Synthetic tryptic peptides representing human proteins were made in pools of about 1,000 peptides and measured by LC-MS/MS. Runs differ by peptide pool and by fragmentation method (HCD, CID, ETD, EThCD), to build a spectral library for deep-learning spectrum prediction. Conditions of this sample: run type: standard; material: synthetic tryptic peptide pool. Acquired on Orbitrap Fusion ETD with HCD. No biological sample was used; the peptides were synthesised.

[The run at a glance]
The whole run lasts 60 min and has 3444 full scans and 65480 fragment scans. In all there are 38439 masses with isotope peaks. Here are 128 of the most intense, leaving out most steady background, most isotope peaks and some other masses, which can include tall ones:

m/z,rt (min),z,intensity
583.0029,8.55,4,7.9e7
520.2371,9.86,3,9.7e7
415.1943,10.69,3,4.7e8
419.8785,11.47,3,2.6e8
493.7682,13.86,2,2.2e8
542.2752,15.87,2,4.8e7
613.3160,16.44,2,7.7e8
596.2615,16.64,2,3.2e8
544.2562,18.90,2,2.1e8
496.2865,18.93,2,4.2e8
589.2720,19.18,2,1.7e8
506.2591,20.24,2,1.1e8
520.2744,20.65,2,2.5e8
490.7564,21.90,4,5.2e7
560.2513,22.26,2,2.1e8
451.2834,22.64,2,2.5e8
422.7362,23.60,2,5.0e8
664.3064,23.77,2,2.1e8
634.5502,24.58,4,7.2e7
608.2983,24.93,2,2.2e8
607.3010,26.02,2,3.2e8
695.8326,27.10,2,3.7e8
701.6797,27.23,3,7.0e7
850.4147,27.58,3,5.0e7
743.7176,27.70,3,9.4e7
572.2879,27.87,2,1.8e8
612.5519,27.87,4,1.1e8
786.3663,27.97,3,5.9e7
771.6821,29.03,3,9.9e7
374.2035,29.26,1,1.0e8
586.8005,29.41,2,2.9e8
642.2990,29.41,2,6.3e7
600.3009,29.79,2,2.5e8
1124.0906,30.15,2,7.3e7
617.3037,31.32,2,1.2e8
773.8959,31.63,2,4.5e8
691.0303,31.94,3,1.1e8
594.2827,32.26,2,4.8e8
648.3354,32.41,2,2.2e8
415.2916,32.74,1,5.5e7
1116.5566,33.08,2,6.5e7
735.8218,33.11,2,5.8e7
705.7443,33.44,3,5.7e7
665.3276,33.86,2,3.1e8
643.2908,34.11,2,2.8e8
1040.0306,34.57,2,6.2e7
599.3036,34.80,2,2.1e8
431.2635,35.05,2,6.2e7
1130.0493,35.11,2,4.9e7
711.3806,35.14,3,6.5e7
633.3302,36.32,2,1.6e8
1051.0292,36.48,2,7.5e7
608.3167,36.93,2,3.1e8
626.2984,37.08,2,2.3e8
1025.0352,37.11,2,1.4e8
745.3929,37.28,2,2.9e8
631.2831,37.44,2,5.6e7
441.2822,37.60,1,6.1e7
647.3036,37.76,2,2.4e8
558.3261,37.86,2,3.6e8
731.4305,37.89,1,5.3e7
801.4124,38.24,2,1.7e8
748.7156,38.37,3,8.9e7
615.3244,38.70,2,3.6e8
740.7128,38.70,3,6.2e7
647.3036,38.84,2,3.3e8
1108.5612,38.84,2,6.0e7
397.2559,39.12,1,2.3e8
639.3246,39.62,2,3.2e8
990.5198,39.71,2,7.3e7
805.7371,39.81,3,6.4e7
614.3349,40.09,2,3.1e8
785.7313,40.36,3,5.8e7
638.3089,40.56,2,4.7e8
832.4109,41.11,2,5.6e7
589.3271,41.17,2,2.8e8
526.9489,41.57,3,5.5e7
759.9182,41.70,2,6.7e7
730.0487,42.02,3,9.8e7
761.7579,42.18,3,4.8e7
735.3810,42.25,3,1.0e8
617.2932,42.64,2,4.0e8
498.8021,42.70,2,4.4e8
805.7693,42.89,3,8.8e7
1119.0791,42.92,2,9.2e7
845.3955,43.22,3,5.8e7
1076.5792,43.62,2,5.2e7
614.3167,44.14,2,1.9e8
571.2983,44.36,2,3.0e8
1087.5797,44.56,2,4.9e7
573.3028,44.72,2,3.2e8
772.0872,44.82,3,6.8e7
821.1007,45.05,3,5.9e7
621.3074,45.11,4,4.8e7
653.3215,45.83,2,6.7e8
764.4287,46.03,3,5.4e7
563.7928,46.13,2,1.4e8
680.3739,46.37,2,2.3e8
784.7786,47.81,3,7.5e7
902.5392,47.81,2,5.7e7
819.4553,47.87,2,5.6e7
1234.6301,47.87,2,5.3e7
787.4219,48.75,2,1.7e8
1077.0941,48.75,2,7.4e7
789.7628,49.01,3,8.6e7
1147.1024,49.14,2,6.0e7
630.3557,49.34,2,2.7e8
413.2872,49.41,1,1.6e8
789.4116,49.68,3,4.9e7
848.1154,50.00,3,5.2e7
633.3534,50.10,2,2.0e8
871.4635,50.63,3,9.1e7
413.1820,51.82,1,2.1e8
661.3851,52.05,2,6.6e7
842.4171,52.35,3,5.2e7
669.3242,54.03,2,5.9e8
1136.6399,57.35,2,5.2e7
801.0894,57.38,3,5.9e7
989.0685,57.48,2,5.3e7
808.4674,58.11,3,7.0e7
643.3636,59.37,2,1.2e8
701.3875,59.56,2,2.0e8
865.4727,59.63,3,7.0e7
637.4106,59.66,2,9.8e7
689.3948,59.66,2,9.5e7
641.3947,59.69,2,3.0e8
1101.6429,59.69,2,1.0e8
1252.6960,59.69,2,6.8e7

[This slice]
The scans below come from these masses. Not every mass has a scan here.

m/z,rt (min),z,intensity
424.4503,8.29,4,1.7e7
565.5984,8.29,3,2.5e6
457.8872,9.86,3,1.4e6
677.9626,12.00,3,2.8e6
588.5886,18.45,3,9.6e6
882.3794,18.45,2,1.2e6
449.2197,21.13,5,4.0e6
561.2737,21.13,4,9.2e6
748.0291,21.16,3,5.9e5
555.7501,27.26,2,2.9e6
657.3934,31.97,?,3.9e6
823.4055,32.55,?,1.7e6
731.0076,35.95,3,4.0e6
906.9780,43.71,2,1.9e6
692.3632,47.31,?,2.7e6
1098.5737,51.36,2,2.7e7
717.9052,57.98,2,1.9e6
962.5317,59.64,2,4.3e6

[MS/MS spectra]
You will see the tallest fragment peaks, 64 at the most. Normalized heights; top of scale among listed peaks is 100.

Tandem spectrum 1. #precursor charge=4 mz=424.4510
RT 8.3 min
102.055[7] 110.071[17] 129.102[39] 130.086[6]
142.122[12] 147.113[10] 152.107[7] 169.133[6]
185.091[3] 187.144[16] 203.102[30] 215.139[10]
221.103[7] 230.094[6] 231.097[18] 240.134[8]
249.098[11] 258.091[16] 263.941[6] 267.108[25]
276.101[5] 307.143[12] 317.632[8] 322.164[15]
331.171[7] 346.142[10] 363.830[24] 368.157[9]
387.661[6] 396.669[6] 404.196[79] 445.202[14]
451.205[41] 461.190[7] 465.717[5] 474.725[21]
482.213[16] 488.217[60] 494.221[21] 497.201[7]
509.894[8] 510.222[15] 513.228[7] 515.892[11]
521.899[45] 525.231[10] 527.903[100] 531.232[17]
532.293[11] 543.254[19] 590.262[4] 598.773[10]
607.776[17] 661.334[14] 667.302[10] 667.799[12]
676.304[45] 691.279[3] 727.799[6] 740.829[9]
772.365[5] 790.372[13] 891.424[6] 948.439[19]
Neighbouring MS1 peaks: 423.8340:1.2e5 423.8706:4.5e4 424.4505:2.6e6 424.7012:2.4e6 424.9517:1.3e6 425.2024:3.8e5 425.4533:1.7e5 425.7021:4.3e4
Rank 1: LTEHEHGTEEKPC(+57.02)K - secure
Assignments: 147.113 y1, 307.143 y2, 404.196 y3, 532.293 y4, 661.334 y5, 331.171 y5++, 790.372 y6, 891.424 y7, 948.439 y8, 474.725 y8++, 543.254 y9++, 607.776 y10++, 676.304 y11++, 451.205 y11+++, 740.829 y12++, 494.221 y12+++, 527.903 y13+++, 215.139 b2, 129.102 y1-H2O, 130.086 y1-NH3, 322.164 y5-H2O++, 772.365 y6-H2O, 465.717 y8-H2O++, 598.773 y10-H2O++, 667.302 y11-H2O++, 667.799 y11-NH3++, 187.144 a2, 203.102 int TE-CO, 230.094 int PC(+57.02)-CO, 231.097 int TE, 249.098 int EH-H2O, 258.091 int PC(+57.02), 267.108 int EH, 368.157 int TEH, 461.190 int HEHG, 497.201 int TEHE, 102.055 imm. E, 110.071 imm. H

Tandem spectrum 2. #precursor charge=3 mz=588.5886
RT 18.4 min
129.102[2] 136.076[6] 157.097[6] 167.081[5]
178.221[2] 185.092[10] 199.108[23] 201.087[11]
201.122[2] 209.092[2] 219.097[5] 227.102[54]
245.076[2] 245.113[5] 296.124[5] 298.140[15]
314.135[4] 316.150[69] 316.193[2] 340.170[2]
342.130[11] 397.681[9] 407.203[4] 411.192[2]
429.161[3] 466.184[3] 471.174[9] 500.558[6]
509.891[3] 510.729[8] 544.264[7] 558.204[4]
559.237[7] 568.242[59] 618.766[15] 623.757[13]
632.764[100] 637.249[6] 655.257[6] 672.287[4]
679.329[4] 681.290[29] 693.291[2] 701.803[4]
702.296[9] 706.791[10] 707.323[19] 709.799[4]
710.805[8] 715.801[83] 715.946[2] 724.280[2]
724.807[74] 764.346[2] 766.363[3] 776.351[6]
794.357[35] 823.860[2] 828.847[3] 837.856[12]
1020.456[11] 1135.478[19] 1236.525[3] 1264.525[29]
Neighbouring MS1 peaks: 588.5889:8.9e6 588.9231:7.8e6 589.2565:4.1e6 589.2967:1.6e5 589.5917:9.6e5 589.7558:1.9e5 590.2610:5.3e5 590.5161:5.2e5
Rank 1: YSRHYSPEDEPSPEA - secure
Assignments: 219.097 y2, 316.150 y3, 407.203 b3, 544.264 b4, 707.323 b5, 794.357 b6, 397.681 b6++, 1020.456 b8, 510.729 b8++, 1135.478 b9, 568.242 b9++, 1264.525 b10, 632.764 b10++, 681.290 b11++, 724.807 b12++, 837.856 b14++, 201.087 y2-H2O, 298.140 y3-H2O, 776.351 b6-H2O, 559.237 b9-H2O++, 623.757 b10-H2O++, 672.287 b11-H2O++, 715.801 b12-H2O++, 828.847 b14-H2O++, 679.329 a5, 766.363 a6, 1236.525 a10, 157.097 int SP-CO, 167.081 int SP-H2O, 185.092 int SP, 199.108 int PE-CO, 209.092 int PE-H2O, 227.102 int PE, 245.076 int ED, 296.124 int SPE-H2O, 314.135 int SPE, 342.130 int PED, 411.192 int EPSP, 429.161 int SPED, 471.174 int PEDE, 655.257 int PEDEPS, 136.076 imm. Y

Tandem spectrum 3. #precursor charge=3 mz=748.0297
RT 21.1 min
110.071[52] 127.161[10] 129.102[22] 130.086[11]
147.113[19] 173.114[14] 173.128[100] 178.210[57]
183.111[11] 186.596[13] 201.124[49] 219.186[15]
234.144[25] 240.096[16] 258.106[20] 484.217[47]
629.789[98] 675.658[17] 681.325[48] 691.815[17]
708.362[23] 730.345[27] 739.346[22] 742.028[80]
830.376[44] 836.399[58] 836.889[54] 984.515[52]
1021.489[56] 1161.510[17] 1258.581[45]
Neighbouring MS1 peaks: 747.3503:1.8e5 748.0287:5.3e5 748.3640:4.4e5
Rank 1: TVEQLHYIPGHHTC(+57.02)YTASK - secure
Assignments: 147.113 y1, 234.144 y2, 830.376 y7, 484.217 y8++, 1161.510 y10, 1258.581 y11, 629.789 y11++, 836.399 y14++, 1021.489 y17++, 681.325 y17+++, 201.124 b2, 708.362 b6, 984.515 b8, 129.102 y1-H2O, 130.086 y1-NH3, 183.111 b2-H2O, 173.128 a2, 742.028 p-H2O+++, 240.096 int EQ-H2O, 258.106 int EQ, 110.071 imm. H, 836.889 y14++ isotope

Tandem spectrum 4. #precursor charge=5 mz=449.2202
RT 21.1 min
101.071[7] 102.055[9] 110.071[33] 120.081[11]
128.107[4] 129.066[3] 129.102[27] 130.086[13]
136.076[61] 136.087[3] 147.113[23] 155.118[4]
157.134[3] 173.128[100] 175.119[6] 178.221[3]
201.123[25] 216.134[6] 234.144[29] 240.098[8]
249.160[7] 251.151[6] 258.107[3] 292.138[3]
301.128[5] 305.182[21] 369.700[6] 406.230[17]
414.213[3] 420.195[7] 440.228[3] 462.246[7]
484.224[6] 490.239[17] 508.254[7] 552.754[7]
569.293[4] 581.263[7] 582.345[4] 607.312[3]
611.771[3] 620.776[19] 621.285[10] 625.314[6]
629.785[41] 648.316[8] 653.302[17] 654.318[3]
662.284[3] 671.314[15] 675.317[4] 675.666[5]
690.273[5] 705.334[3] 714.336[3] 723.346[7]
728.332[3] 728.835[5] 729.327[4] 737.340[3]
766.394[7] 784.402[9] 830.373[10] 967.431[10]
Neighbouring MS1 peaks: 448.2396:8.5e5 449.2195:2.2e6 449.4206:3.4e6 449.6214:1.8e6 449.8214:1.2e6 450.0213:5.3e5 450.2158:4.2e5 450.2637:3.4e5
The same neutral mass as scan 3, at another charge and at about the same time. Shared peaks include scan 3's b2, y1, y2, y7, y8++ and y11++.
Rank 1: TVEQLHYIPGHHTC(+57.02)YTASK - secure
Assignments: 147.113 y1, 234.144 y2, 305.182 y3, 406.230 y4, 569.293 y5, 729.327 y6, 830.373 y7, 967.431 y8, 484.224 y8++, 552.754 y9++, 581.263 y10++, 629.785 y11++, 420.195 y11+++, 201.123 b2, 129.102 y1-H2O, 130.086 y1-NH3, 216.134 y2-H2O, 620.776 y11-H2O++, 173.128 a2, 240.098 int EQ-H2O, 251.151 int LH, 258.107 int EQ, 292.138 int PGH, 301.128 int HY, 414.213 int LHY, 508.254 int EQLH, 690.273 int PGHHTC(+57.02), 101.071 imm. Q, 102.055 imm. E, 110.071 imm. H, 136.076 imm. Y, 621.285 y11-H2O++ isotope

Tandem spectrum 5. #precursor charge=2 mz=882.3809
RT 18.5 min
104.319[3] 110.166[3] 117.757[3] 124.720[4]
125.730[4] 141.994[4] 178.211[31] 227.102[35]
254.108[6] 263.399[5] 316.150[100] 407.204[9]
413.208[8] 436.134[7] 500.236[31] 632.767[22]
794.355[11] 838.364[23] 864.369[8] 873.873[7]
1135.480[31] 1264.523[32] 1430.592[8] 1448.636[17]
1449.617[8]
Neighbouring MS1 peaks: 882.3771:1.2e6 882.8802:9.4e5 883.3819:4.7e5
Same neutral mass as scan 2, in a different charge state and at about the same time. Shared peaks include that scan's b3, b6, b9, b10, b10++ and y3.
Rank 1: YSRHYSPEDEPSPEA - probable
Assignments: 316.150 y3, 500.236 y5, 407.204 b3, 794.355 b6, 1135.480 b9, 1264.523 b10, 632.767 b10++, 1430.592 b12-H2O, 873.873 p-NH3++, 227.102 int PE

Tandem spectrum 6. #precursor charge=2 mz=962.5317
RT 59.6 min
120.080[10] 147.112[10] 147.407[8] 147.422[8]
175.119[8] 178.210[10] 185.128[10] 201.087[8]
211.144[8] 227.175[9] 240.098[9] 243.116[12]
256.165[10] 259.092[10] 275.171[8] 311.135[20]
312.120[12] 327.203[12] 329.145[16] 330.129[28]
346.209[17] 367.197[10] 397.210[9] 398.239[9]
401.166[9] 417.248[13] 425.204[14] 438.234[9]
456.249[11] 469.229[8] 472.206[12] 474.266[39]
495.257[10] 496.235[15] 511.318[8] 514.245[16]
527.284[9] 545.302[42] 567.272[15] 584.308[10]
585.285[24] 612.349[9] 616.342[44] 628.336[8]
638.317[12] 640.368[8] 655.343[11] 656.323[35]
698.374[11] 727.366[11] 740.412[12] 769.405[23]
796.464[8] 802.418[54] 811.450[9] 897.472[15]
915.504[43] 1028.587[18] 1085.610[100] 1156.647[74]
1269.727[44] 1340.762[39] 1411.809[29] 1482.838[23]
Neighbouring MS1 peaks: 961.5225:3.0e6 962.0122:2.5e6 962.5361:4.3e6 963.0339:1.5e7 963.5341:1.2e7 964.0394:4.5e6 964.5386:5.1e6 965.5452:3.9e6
Rank 1: EQALAAALAGILWAAGAAQK - probable
Assignments: 147.112 y1, 275.171 y2, 346.209 y3, 417.248 y4, 474.266 y5, 545.302 y6, 616.342 y7, 802.418 y8, 915.504 y9, 1028.587 y10, 1085.610 y11, 1156.647 y12, 1269.727 y13, 1340.762 y14, 1411.809 y15, 1482.838 y16, 329.145 b3, 584.308 b6, 655.343 b7, 240.098 b2-H2O, 311.135 b3-H2O, 312.120 b3-NH3, 425.204 b4-NH3, 495.257 b5-H2O, 496.235 b5-NH3, 567.272 b6-NH3, 638.317 b7-NH3, 185.128 int AL, 227.175 int IL, 256.165 int ALA, 327.203 int ALAA

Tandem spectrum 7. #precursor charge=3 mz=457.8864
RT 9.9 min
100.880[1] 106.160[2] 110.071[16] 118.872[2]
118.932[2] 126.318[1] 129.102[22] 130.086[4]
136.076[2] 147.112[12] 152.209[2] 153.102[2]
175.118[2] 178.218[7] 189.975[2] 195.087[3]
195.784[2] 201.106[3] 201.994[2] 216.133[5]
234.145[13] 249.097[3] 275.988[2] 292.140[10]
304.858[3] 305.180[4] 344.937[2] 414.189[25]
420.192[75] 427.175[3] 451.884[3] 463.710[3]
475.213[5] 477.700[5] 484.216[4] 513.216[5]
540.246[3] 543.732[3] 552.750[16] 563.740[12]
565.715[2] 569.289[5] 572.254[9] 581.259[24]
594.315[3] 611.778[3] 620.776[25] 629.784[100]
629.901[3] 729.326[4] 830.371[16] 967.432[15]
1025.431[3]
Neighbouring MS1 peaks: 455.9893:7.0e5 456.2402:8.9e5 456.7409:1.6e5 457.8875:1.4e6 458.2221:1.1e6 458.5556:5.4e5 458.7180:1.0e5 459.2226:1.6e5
Against scan 4, the neutral mass is about 870.43 Da lighter. Shared peaks include scan 4's y6, y7, y8, y8++, y9++, y10++, y11++ and y11+++.
Rank 1: IPGHHTC(+57.02)YTASK - secure
Assignments: 147.112 y1, 234.145 y2, 305.180 y3, 569.289 y5, 729.326 y6, 830.371 y7, 967.432 y8, 484.216 y8++, 552.750 y9++, 581.259 y10++, 629.784 y11++, 420.192 y11+++, 129.102 y1-H2O, 130.086 y1-NH3, 216.133 y2-H2O, 475.213 y8-H2O++, 572.254 y10-H2O++, 620.776 y11-H2O++, 451.884 p-H2O+++, 195.087 int GH, 292.140 int PGH, 110.071 imm. H, 136.076 imm. Y

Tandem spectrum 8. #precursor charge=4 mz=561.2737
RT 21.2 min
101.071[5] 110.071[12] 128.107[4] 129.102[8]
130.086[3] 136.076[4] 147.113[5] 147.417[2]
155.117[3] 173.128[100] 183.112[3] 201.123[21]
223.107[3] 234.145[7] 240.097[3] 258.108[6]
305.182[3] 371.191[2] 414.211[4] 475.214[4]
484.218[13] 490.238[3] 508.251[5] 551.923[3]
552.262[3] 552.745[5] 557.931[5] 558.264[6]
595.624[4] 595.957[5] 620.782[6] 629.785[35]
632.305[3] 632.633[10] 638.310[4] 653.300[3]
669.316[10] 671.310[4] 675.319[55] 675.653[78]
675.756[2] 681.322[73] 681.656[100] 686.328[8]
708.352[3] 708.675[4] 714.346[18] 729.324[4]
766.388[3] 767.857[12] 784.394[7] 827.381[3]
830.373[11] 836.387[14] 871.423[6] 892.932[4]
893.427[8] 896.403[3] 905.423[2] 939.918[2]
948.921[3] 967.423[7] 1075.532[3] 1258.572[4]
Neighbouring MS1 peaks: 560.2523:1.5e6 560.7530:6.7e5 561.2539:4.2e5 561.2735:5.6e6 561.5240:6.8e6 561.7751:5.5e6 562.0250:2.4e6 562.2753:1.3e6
Same neutral mass as scan 4, at another charge and at about the same time. The peaks in common include that scan's y2, y3, y6, y7, y8, y8++, y9++ and y11++.
Rank 1: TVEQLHYIPGHHTC(+57.02)YTASK - secure
Assignments: 147.113 y1, 234.145 y2, 305.182 y3, 729.324 y6, 830.373 y7, 967.423 y8, 484.218 y8++, 552.745 y9++, 1258.572 y11, 629.785 y11++, 686.328 y12++, 767.857 y13++, 836.387 y14++, 557.931 y14+++, 892.932 y15++, 595.624 y15+++, 681.322 y17+++, 714.346 y18+++, 201.123 b2, 871.423 b7, 129.102 y1-H2O, 130.086 y1-NH3, 552.262 y5-NH3, 475.214 y8-H2O++, 620.782 y11-H2O++, 827.381 y14-H2O++, 183.112 b2-H2O, 173.128 a2, 240.097 int EQ-H2O, 258.108 int EQ, 371.191 int EQL, 414.211 int LHY, 508.251 int EQLH, 101.071 imm. Q, 110.071 imm. H, 136.076 imm. Y, 558.264 y14+++ isotope, 595.957 y15+++ isotope, 681.656 y17+++ isotope, 893.427 y15++ isotope

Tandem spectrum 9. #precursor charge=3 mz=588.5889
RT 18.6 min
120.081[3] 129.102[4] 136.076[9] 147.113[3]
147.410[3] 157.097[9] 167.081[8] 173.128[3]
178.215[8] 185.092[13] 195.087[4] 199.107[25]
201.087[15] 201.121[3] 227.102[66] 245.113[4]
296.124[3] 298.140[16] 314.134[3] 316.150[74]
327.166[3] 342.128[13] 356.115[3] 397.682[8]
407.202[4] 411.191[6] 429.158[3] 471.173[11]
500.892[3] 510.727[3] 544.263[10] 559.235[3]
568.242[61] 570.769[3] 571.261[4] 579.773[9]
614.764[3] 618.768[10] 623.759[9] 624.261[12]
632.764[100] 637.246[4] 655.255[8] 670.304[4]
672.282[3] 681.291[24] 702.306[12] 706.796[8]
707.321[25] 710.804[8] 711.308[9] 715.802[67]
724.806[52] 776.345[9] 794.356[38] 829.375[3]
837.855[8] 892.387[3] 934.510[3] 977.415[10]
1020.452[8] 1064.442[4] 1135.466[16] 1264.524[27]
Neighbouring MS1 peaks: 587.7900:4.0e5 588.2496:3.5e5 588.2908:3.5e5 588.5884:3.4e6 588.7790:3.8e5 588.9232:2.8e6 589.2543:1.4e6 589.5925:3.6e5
Same precursor as scan 2 and at about the same time. The peaks in common include that scan's b8++, b9++, b10, b10++, b11++, b12++, b14++ and y3.
Rank 1: YSRHYSPEDEPSPEA - secure
Assignments: 316.150 y3, 407.202 b3, 544.263 b4, 707.321 b5, 794.356 b6, 397.682 b6++, 1020.452 b8, 510.727 b8++, 568.242 b9++, 1264.524 b10, 632.764 b10++, 681.291 b11++, 724.806 b12++, 837.855 b14++, 201.087 y2-H2O, 298.140 y3-H2O, 776.345 b6-H2O, 559.235 b9-H2O++, 623.759 b10-H2O++, 672.282 b11-H2O++, 715.802 b12-H2O++, 157.097 int SP-CO, 167.081 int SP-H2O, 185.092 int SP, 199.107 int PE-CO, 227.102 int PE, 296.124 int SPE-H2O, 314.134 int SPE, 342.128 int PED, 411.191 int EPSP, 429.158 int SPED, 471.173 int PEDE, 655.255 int PEDEPS, 136.076 imm. Y, 624.261 b10-H2O++ isotope

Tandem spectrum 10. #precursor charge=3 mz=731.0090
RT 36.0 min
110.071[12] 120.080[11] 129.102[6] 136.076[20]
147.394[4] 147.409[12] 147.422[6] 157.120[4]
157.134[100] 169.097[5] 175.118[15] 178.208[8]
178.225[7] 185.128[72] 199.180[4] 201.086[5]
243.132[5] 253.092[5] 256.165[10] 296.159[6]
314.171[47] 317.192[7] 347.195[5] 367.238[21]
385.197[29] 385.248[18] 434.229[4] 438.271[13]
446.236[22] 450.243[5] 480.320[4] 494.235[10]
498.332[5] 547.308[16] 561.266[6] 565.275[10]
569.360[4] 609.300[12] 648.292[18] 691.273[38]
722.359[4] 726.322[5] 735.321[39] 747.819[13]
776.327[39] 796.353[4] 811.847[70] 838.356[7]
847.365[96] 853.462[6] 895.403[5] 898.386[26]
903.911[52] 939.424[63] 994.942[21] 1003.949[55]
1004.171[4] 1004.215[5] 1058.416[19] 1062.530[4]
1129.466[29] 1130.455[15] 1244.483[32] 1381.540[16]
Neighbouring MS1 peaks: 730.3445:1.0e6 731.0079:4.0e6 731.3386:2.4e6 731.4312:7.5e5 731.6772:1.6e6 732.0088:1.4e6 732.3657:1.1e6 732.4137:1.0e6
Rank 1: LEAALAAGLHDAC(+57.02)YSSDEAAR - secure
Assignments: 175.118 y1, 317.192 y3, 446.236 y4, 561.266 y5, 648.292 y6, 735.321 y7, 898.386 y8, 1058.416 y9, 1129.466 y10, 1244.483 y11, 1381.540 y12, 691.273 y12++, 747.819 y13++, 776.327 y14++, 811.847 y15++, 847.365 y16++, 903.911 y17++, 939.424 y18++, 243.132 b2, 314.171 b3, 838.356 y16-H2O++, 895.403 y17-NH3++, 296.159 b3-H2O, 157.134 int AL-CO, 185.128 int AL, 201.086 int EA, 253.092 int HD, 256.165 int AAL, 110.071 imm. H, 136.076 imm. Y, 1130.455 y10 isotope

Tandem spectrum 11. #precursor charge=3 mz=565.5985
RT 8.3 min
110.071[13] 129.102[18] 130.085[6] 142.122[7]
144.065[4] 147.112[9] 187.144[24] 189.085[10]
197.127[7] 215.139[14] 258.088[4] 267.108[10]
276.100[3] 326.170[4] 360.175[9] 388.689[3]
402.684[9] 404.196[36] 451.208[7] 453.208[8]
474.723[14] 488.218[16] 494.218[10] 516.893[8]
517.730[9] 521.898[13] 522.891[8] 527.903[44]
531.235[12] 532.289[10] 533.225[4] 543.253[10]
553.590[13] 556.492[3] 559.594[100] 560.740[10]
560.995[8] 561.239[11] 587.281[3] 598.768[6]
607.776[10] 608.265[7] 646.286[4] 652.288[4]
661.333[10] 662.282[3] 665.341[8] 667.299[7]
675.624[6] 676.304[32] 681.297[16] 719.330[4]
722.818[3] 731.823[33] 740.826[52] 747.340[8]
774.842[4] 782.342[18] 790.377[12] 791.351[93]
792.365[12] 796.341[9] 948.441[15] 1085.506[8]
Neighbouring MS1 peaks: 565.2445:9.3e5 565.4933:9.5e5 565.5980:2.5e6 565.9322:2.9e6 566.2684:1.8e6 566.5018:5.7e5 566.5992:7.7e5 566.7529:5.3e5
The same neutral mass as scan 1, at another charge and at about the same time. Recurring here: that scan's y8++, y9++, y10++, y11++, y11+++, y12++, y12+++ and y13+++.
Rank 1: LTEHEHGTEEKPC(+57.02)K - secure
Assignments: 147.112 y1, 404.196 y3, 532.289 y4, 661.333 y5, 790.377 y6, 948.441 y8, 474.723 y8++, 1085.506 y9, 543.253 y9++, 607.776 y10++, 676.304 y11++, 451.208 y11+++, 740.826 y12++, 494.218 y12+++, 791.351 y13++, 527.903 y13+++, 215.139 b2, 747.340 b6, 402.684 b7++, 453.208 b8++, 517.730 b9++, 774.842 b13++, 129.102 y1-H2O, 130.085 y1-NH3, 598.768 y10-H2O++, 667.299 y11-H2O++, 731.823 y12-H2O++, 782.342 y13-H2O++, 197.127 b2-H2O, 326.170 b3-H2O, 187.144 a2, 559.594 p-H2O+++, 258.088 int PC(+57.02), 267.108 int EH, 110.071 imm. H

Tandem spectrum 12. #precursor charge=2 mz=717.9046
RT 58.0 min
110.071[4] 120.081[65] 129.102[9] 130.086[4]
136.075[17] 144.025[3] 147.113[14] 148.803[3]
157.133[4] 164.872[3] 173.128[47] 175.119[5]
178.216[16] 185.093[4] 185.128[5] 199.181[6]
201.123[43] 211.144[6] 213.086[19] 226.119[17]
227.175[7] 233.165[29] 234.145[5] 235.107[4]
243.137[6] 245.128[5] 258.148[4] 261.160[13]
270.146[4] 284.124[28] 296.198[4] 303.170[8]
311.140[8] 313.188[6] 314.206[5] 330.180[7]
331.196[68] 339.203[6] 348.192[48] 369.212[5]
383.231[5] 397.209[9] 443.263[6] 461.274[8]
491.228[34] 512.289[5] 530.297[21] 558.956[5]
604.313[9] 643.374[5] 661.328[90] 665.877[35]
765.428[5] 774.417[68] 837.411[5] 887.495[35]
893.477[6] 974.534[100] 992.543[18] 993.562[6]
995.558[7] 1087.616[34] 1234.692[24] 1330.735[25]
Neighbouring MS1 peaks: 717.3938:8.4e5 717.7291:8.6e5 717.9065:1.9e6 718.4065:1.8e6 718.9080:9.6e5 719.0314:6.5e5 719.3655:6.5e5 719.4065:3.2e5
Rank 1: SLFLSLLGLC(+57.02)PSK - secure
Assignments: 147.113 y1, 234.145 y2, 331.196 y3, 491.228 y4, 604.313 y5, 661.328 y6, 774.417 y7, 887.495 y8, 974.534 y9, 1087.616 y10, 1234.692 y11, 201.123 b2, 348.192 b3, 461.274 b4, 129.102 y1-H2O, 130.086 y1-NH3, 313.188 y3-H2O, 1330.735 y12-NH3, 665.877 y12-NH3++, 330.180 b3-H2O, 443.263 b4-H2O, 530.297 b5-H2O, 643.374 b6-H2O, 173.128 a2, 185.093 int PS, 199.181 int LL-CO, 227.175 int LL, 233.165 int LF-CO, 261.160 int LF, 296.198 int LSL-H2O, 314.206 int LSL, 120.081 imm. F

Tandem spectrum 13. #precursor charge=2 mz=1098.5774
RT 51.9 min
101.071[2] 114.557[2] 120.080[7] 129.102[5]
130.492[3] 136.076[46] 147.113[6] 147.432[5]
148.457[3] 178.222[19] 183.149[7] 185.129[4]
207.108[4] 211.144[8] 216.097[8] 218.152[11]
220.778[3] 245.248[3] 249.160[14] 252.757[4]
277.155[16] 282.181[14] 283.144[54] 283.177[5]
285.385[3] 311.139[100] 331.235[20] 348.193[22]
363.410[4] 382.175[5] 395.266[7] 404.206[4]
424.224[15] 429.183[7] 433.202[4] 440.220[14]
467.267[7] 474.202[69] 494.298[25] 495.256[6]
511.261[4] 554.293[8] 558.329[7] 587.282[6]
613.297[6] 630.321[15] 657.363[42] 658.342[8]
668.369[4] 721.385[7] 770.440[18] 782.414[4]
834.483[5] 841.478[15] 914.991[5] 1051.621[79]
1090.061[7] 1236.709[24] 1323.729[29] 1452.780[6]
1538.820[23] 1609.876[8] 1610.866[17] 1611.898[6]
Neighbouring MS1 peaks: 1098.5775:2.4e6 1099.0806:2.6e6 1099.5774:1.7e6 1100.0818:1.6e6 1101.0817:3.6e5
Rank 1: YFYLASQSGQPLAIYYLAK - secure
Assignments: 147.113 y1, 218.152 y2, 331.235 y3, 494.298 y4, 657.363 y5, 770.440 y6, 841.478 y7, 1051.621 y9, 1236.709 y11, 1323.729 y12, 1538.820 y14, 1609.876 y15, 311.139 b2, 474.202 b3, 587.282 b4, 129.102 y1-H2O, 283.144 a2, 1090.061 p-NH3++, 183.149 int PL-CO, 185.129 int LA, 211.144 int PL, 216.097 int SQ, 249.160 int YL-CO, 277.155 int YL, 282.181 int PLA, 348.193 int YLA, 395.266 int PLAI, 424.224 int FYL, 440.220 int IYY, 495.256 int FYLA, 511.261 int AIYY, 558.329 int PLAIY, 721.385 int PLAIYY, 101.071 imm. Q, 120.080 imm. F, 136.076 imm. Y

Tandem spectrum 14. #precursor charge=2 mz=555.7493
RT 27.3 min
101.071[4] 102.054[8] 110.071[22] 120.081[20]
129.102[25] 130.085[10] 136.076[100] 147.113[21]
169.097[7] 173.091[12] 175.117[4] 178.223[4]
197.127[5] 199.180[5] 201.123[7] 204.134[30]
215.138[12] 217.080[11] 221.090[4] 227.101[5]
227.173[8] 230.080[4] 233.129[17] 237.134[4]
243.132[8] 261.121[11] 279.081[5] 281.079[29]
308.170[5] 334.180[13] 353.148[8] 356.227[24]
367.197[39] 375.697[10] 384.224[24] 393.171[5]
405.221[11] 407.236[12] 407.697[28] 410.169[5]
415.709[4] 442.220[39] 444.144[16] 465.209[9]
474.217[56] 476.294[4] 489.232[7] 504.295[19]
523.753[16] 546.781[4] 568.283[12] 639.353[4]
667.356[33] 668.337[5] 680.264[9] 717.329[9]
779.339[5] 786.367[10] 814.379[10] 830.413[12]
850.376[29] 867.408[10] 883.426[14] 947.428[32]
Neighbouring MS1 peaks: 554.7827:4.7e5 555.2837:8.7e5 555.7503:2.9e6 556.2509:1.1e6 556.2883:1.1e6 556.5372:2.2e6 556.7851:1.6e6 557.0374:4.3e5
Rank 1: YPAVHVYM(+15.99)D - secure
Assignments: 281.079 y2, 444.144 y3, 680.264 y5, 779.339 y6, 850.376 y7, 947.428 y8, 474.217 y8++, 261.121 b2, 568.283 b5, 667.356 b6, 334.180 b6++, 830.413 b7, 415.709 b7++, 489.232 b8++, 217.080 y2-CH4SO, 786.367 y7-CH4SO, 883.426 y8-CH4SO, 442.220 y8-CH4SO++, 465.209 y8-H2O++, 233.129 a2, 639.353 a6, 523.753 p-CH4SO++, 169.097 int PA, 237.134 int VH, 308.170 int AVH, 405.221 int PAVH, 407.236 int AVHV, 410.169 int VYM(+15.99), 504.295 int PAVHV, 110.071 imm. H, 136.076 imm. Y

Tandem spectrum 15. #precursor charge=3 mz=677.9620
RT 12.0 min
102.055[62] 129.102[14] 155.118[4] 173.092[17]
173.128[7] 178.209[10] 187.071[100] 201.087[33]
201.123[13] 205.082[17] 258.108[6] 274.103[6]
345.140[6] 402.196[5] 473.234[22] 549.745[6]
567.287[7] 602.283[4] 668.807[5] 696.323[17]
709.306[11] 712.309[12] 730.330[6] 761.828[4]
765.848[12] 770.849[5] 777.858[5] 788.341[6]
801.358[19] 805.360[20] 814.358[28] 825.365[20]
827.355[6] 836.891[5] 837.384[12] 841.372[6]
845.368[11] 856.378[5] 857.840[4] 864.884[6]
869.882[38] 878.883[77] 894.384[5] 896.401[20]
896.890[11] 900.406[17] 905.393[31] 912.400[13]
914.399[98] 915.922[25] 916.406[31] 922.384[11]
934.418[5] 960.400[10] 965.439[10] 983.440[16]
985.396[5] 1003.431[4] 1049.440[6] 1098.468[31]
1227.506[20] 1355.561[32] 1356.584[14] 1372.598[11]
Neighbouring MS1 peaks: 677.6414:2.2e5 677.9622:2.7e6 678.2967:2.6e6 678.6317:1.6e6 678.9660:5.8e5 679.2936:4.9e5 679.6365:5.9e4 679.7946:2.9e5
Rank 1: LSTQHEESADEQKGSEAEG - secure
Assignments: 205.082 y2, 805.360 y8, 934.418 y9, 1049.440 y10, 201.123 b2, 567.287 b5, 696.323 b6, 825.365 b7, 912.400 b8, 983.440 b9, 1098.468 b10, 549.745 b10++, 1227.506 b11, 1355.561 b12, 770.849 b14++, 814.358 b15++, 878.883 b16++, 914.399 b17++, 187.071 y2-H2O, 258.108 y3-H2O, 788.341 y8-NH3, 894.384 b8-H2O, 965.439 b9-H2O, 761.828 b14-H2O++, 869.882 b16-H2O++, 905.393 b17-H2O++, 173.128 a2, 173.092 int EA-CO, 201.087 int EA, 274.103 int SAD, 345.140 int GSEA, 402.196 int KGSE, 102.055 imm. E, 1356.584 b12 isotope

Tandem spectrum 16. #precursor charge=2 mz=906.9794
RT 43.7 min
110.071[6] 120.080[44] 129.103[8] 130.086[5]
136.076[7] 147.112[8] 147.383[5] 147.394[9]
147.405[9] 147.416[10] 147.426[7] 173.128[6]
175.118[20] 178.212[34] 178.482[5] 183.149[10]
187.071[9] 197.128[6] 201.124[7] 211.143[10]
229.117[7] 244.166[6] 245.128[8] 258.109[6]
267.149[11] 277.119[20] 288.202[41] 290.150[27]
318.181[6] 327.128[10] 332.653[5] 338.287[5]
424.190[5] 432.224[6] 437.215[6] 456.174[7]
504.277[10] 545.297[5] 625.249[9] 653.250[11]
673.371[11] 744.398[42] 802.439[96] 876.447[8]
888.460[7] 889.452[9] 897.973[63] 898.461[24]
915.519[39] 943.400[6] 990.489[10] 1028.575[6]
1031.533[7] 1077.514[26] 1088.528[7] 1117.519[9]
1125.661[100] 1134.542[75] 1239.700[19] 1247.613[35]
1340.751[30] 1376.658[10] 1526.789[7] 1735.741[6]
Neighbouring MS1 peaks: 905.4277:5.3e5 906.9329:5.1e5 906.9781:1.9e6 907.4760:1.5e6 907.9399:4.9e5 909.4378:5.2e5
Rank 1: QSAGETNPLIGSLIQER - secure
Assignments: 175.118 y1, 432.224 y3, 545.297 y4, 802.439 y7, 915.519 y8, 1125.661 y10, 1239.700 y11, 1340.751 y12, 1526.789 y14, 327.128 b4-NH3, 456.174 b5-NH3, 897.973 p-H2O++, 258.109 int AGE, 898.461 p-H2O++ isotope

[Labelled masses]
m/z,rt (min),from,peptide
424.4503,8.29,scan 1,LTEHEHGTEEKPC(+57.02)K
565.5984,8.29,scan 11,LTEHEHGTEEKPC(+57.02)K
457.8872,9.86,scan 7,IPGHHTC(+57.02)YTASK
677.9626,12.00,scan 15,LSTQHEESADEQKGSEAEG
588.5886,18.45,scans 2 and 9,YSRHYSPEDEPSPEA
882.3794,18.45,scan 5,YSRHYSPEDEPSPEA
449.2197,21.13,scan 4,TVEQLHYIPGHHTC(+57.02)YTASK
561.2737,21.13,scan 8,TVEQLHYIPGHHTC(+57.02)YTASK
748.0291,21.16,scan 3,TVEQLHYIPGHHTC(+57.02)YTASK
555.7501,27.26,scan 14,YPAVHVYM(+15.99)D
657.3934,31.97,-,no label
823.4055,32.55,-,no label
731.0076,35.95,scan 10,LEAALAAGLHDAC(+57.02)YSSDEAAR
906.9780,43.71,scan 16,QSAGETNPLIGSLIQER
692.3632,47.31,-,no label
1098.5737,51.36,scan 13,YFYLASQSGQPLAIYYLAK
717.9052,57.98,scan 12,SLFLSLLGLC(+57.02)PSK
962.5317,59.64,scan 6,EQALAAALAGILWAAGAAQK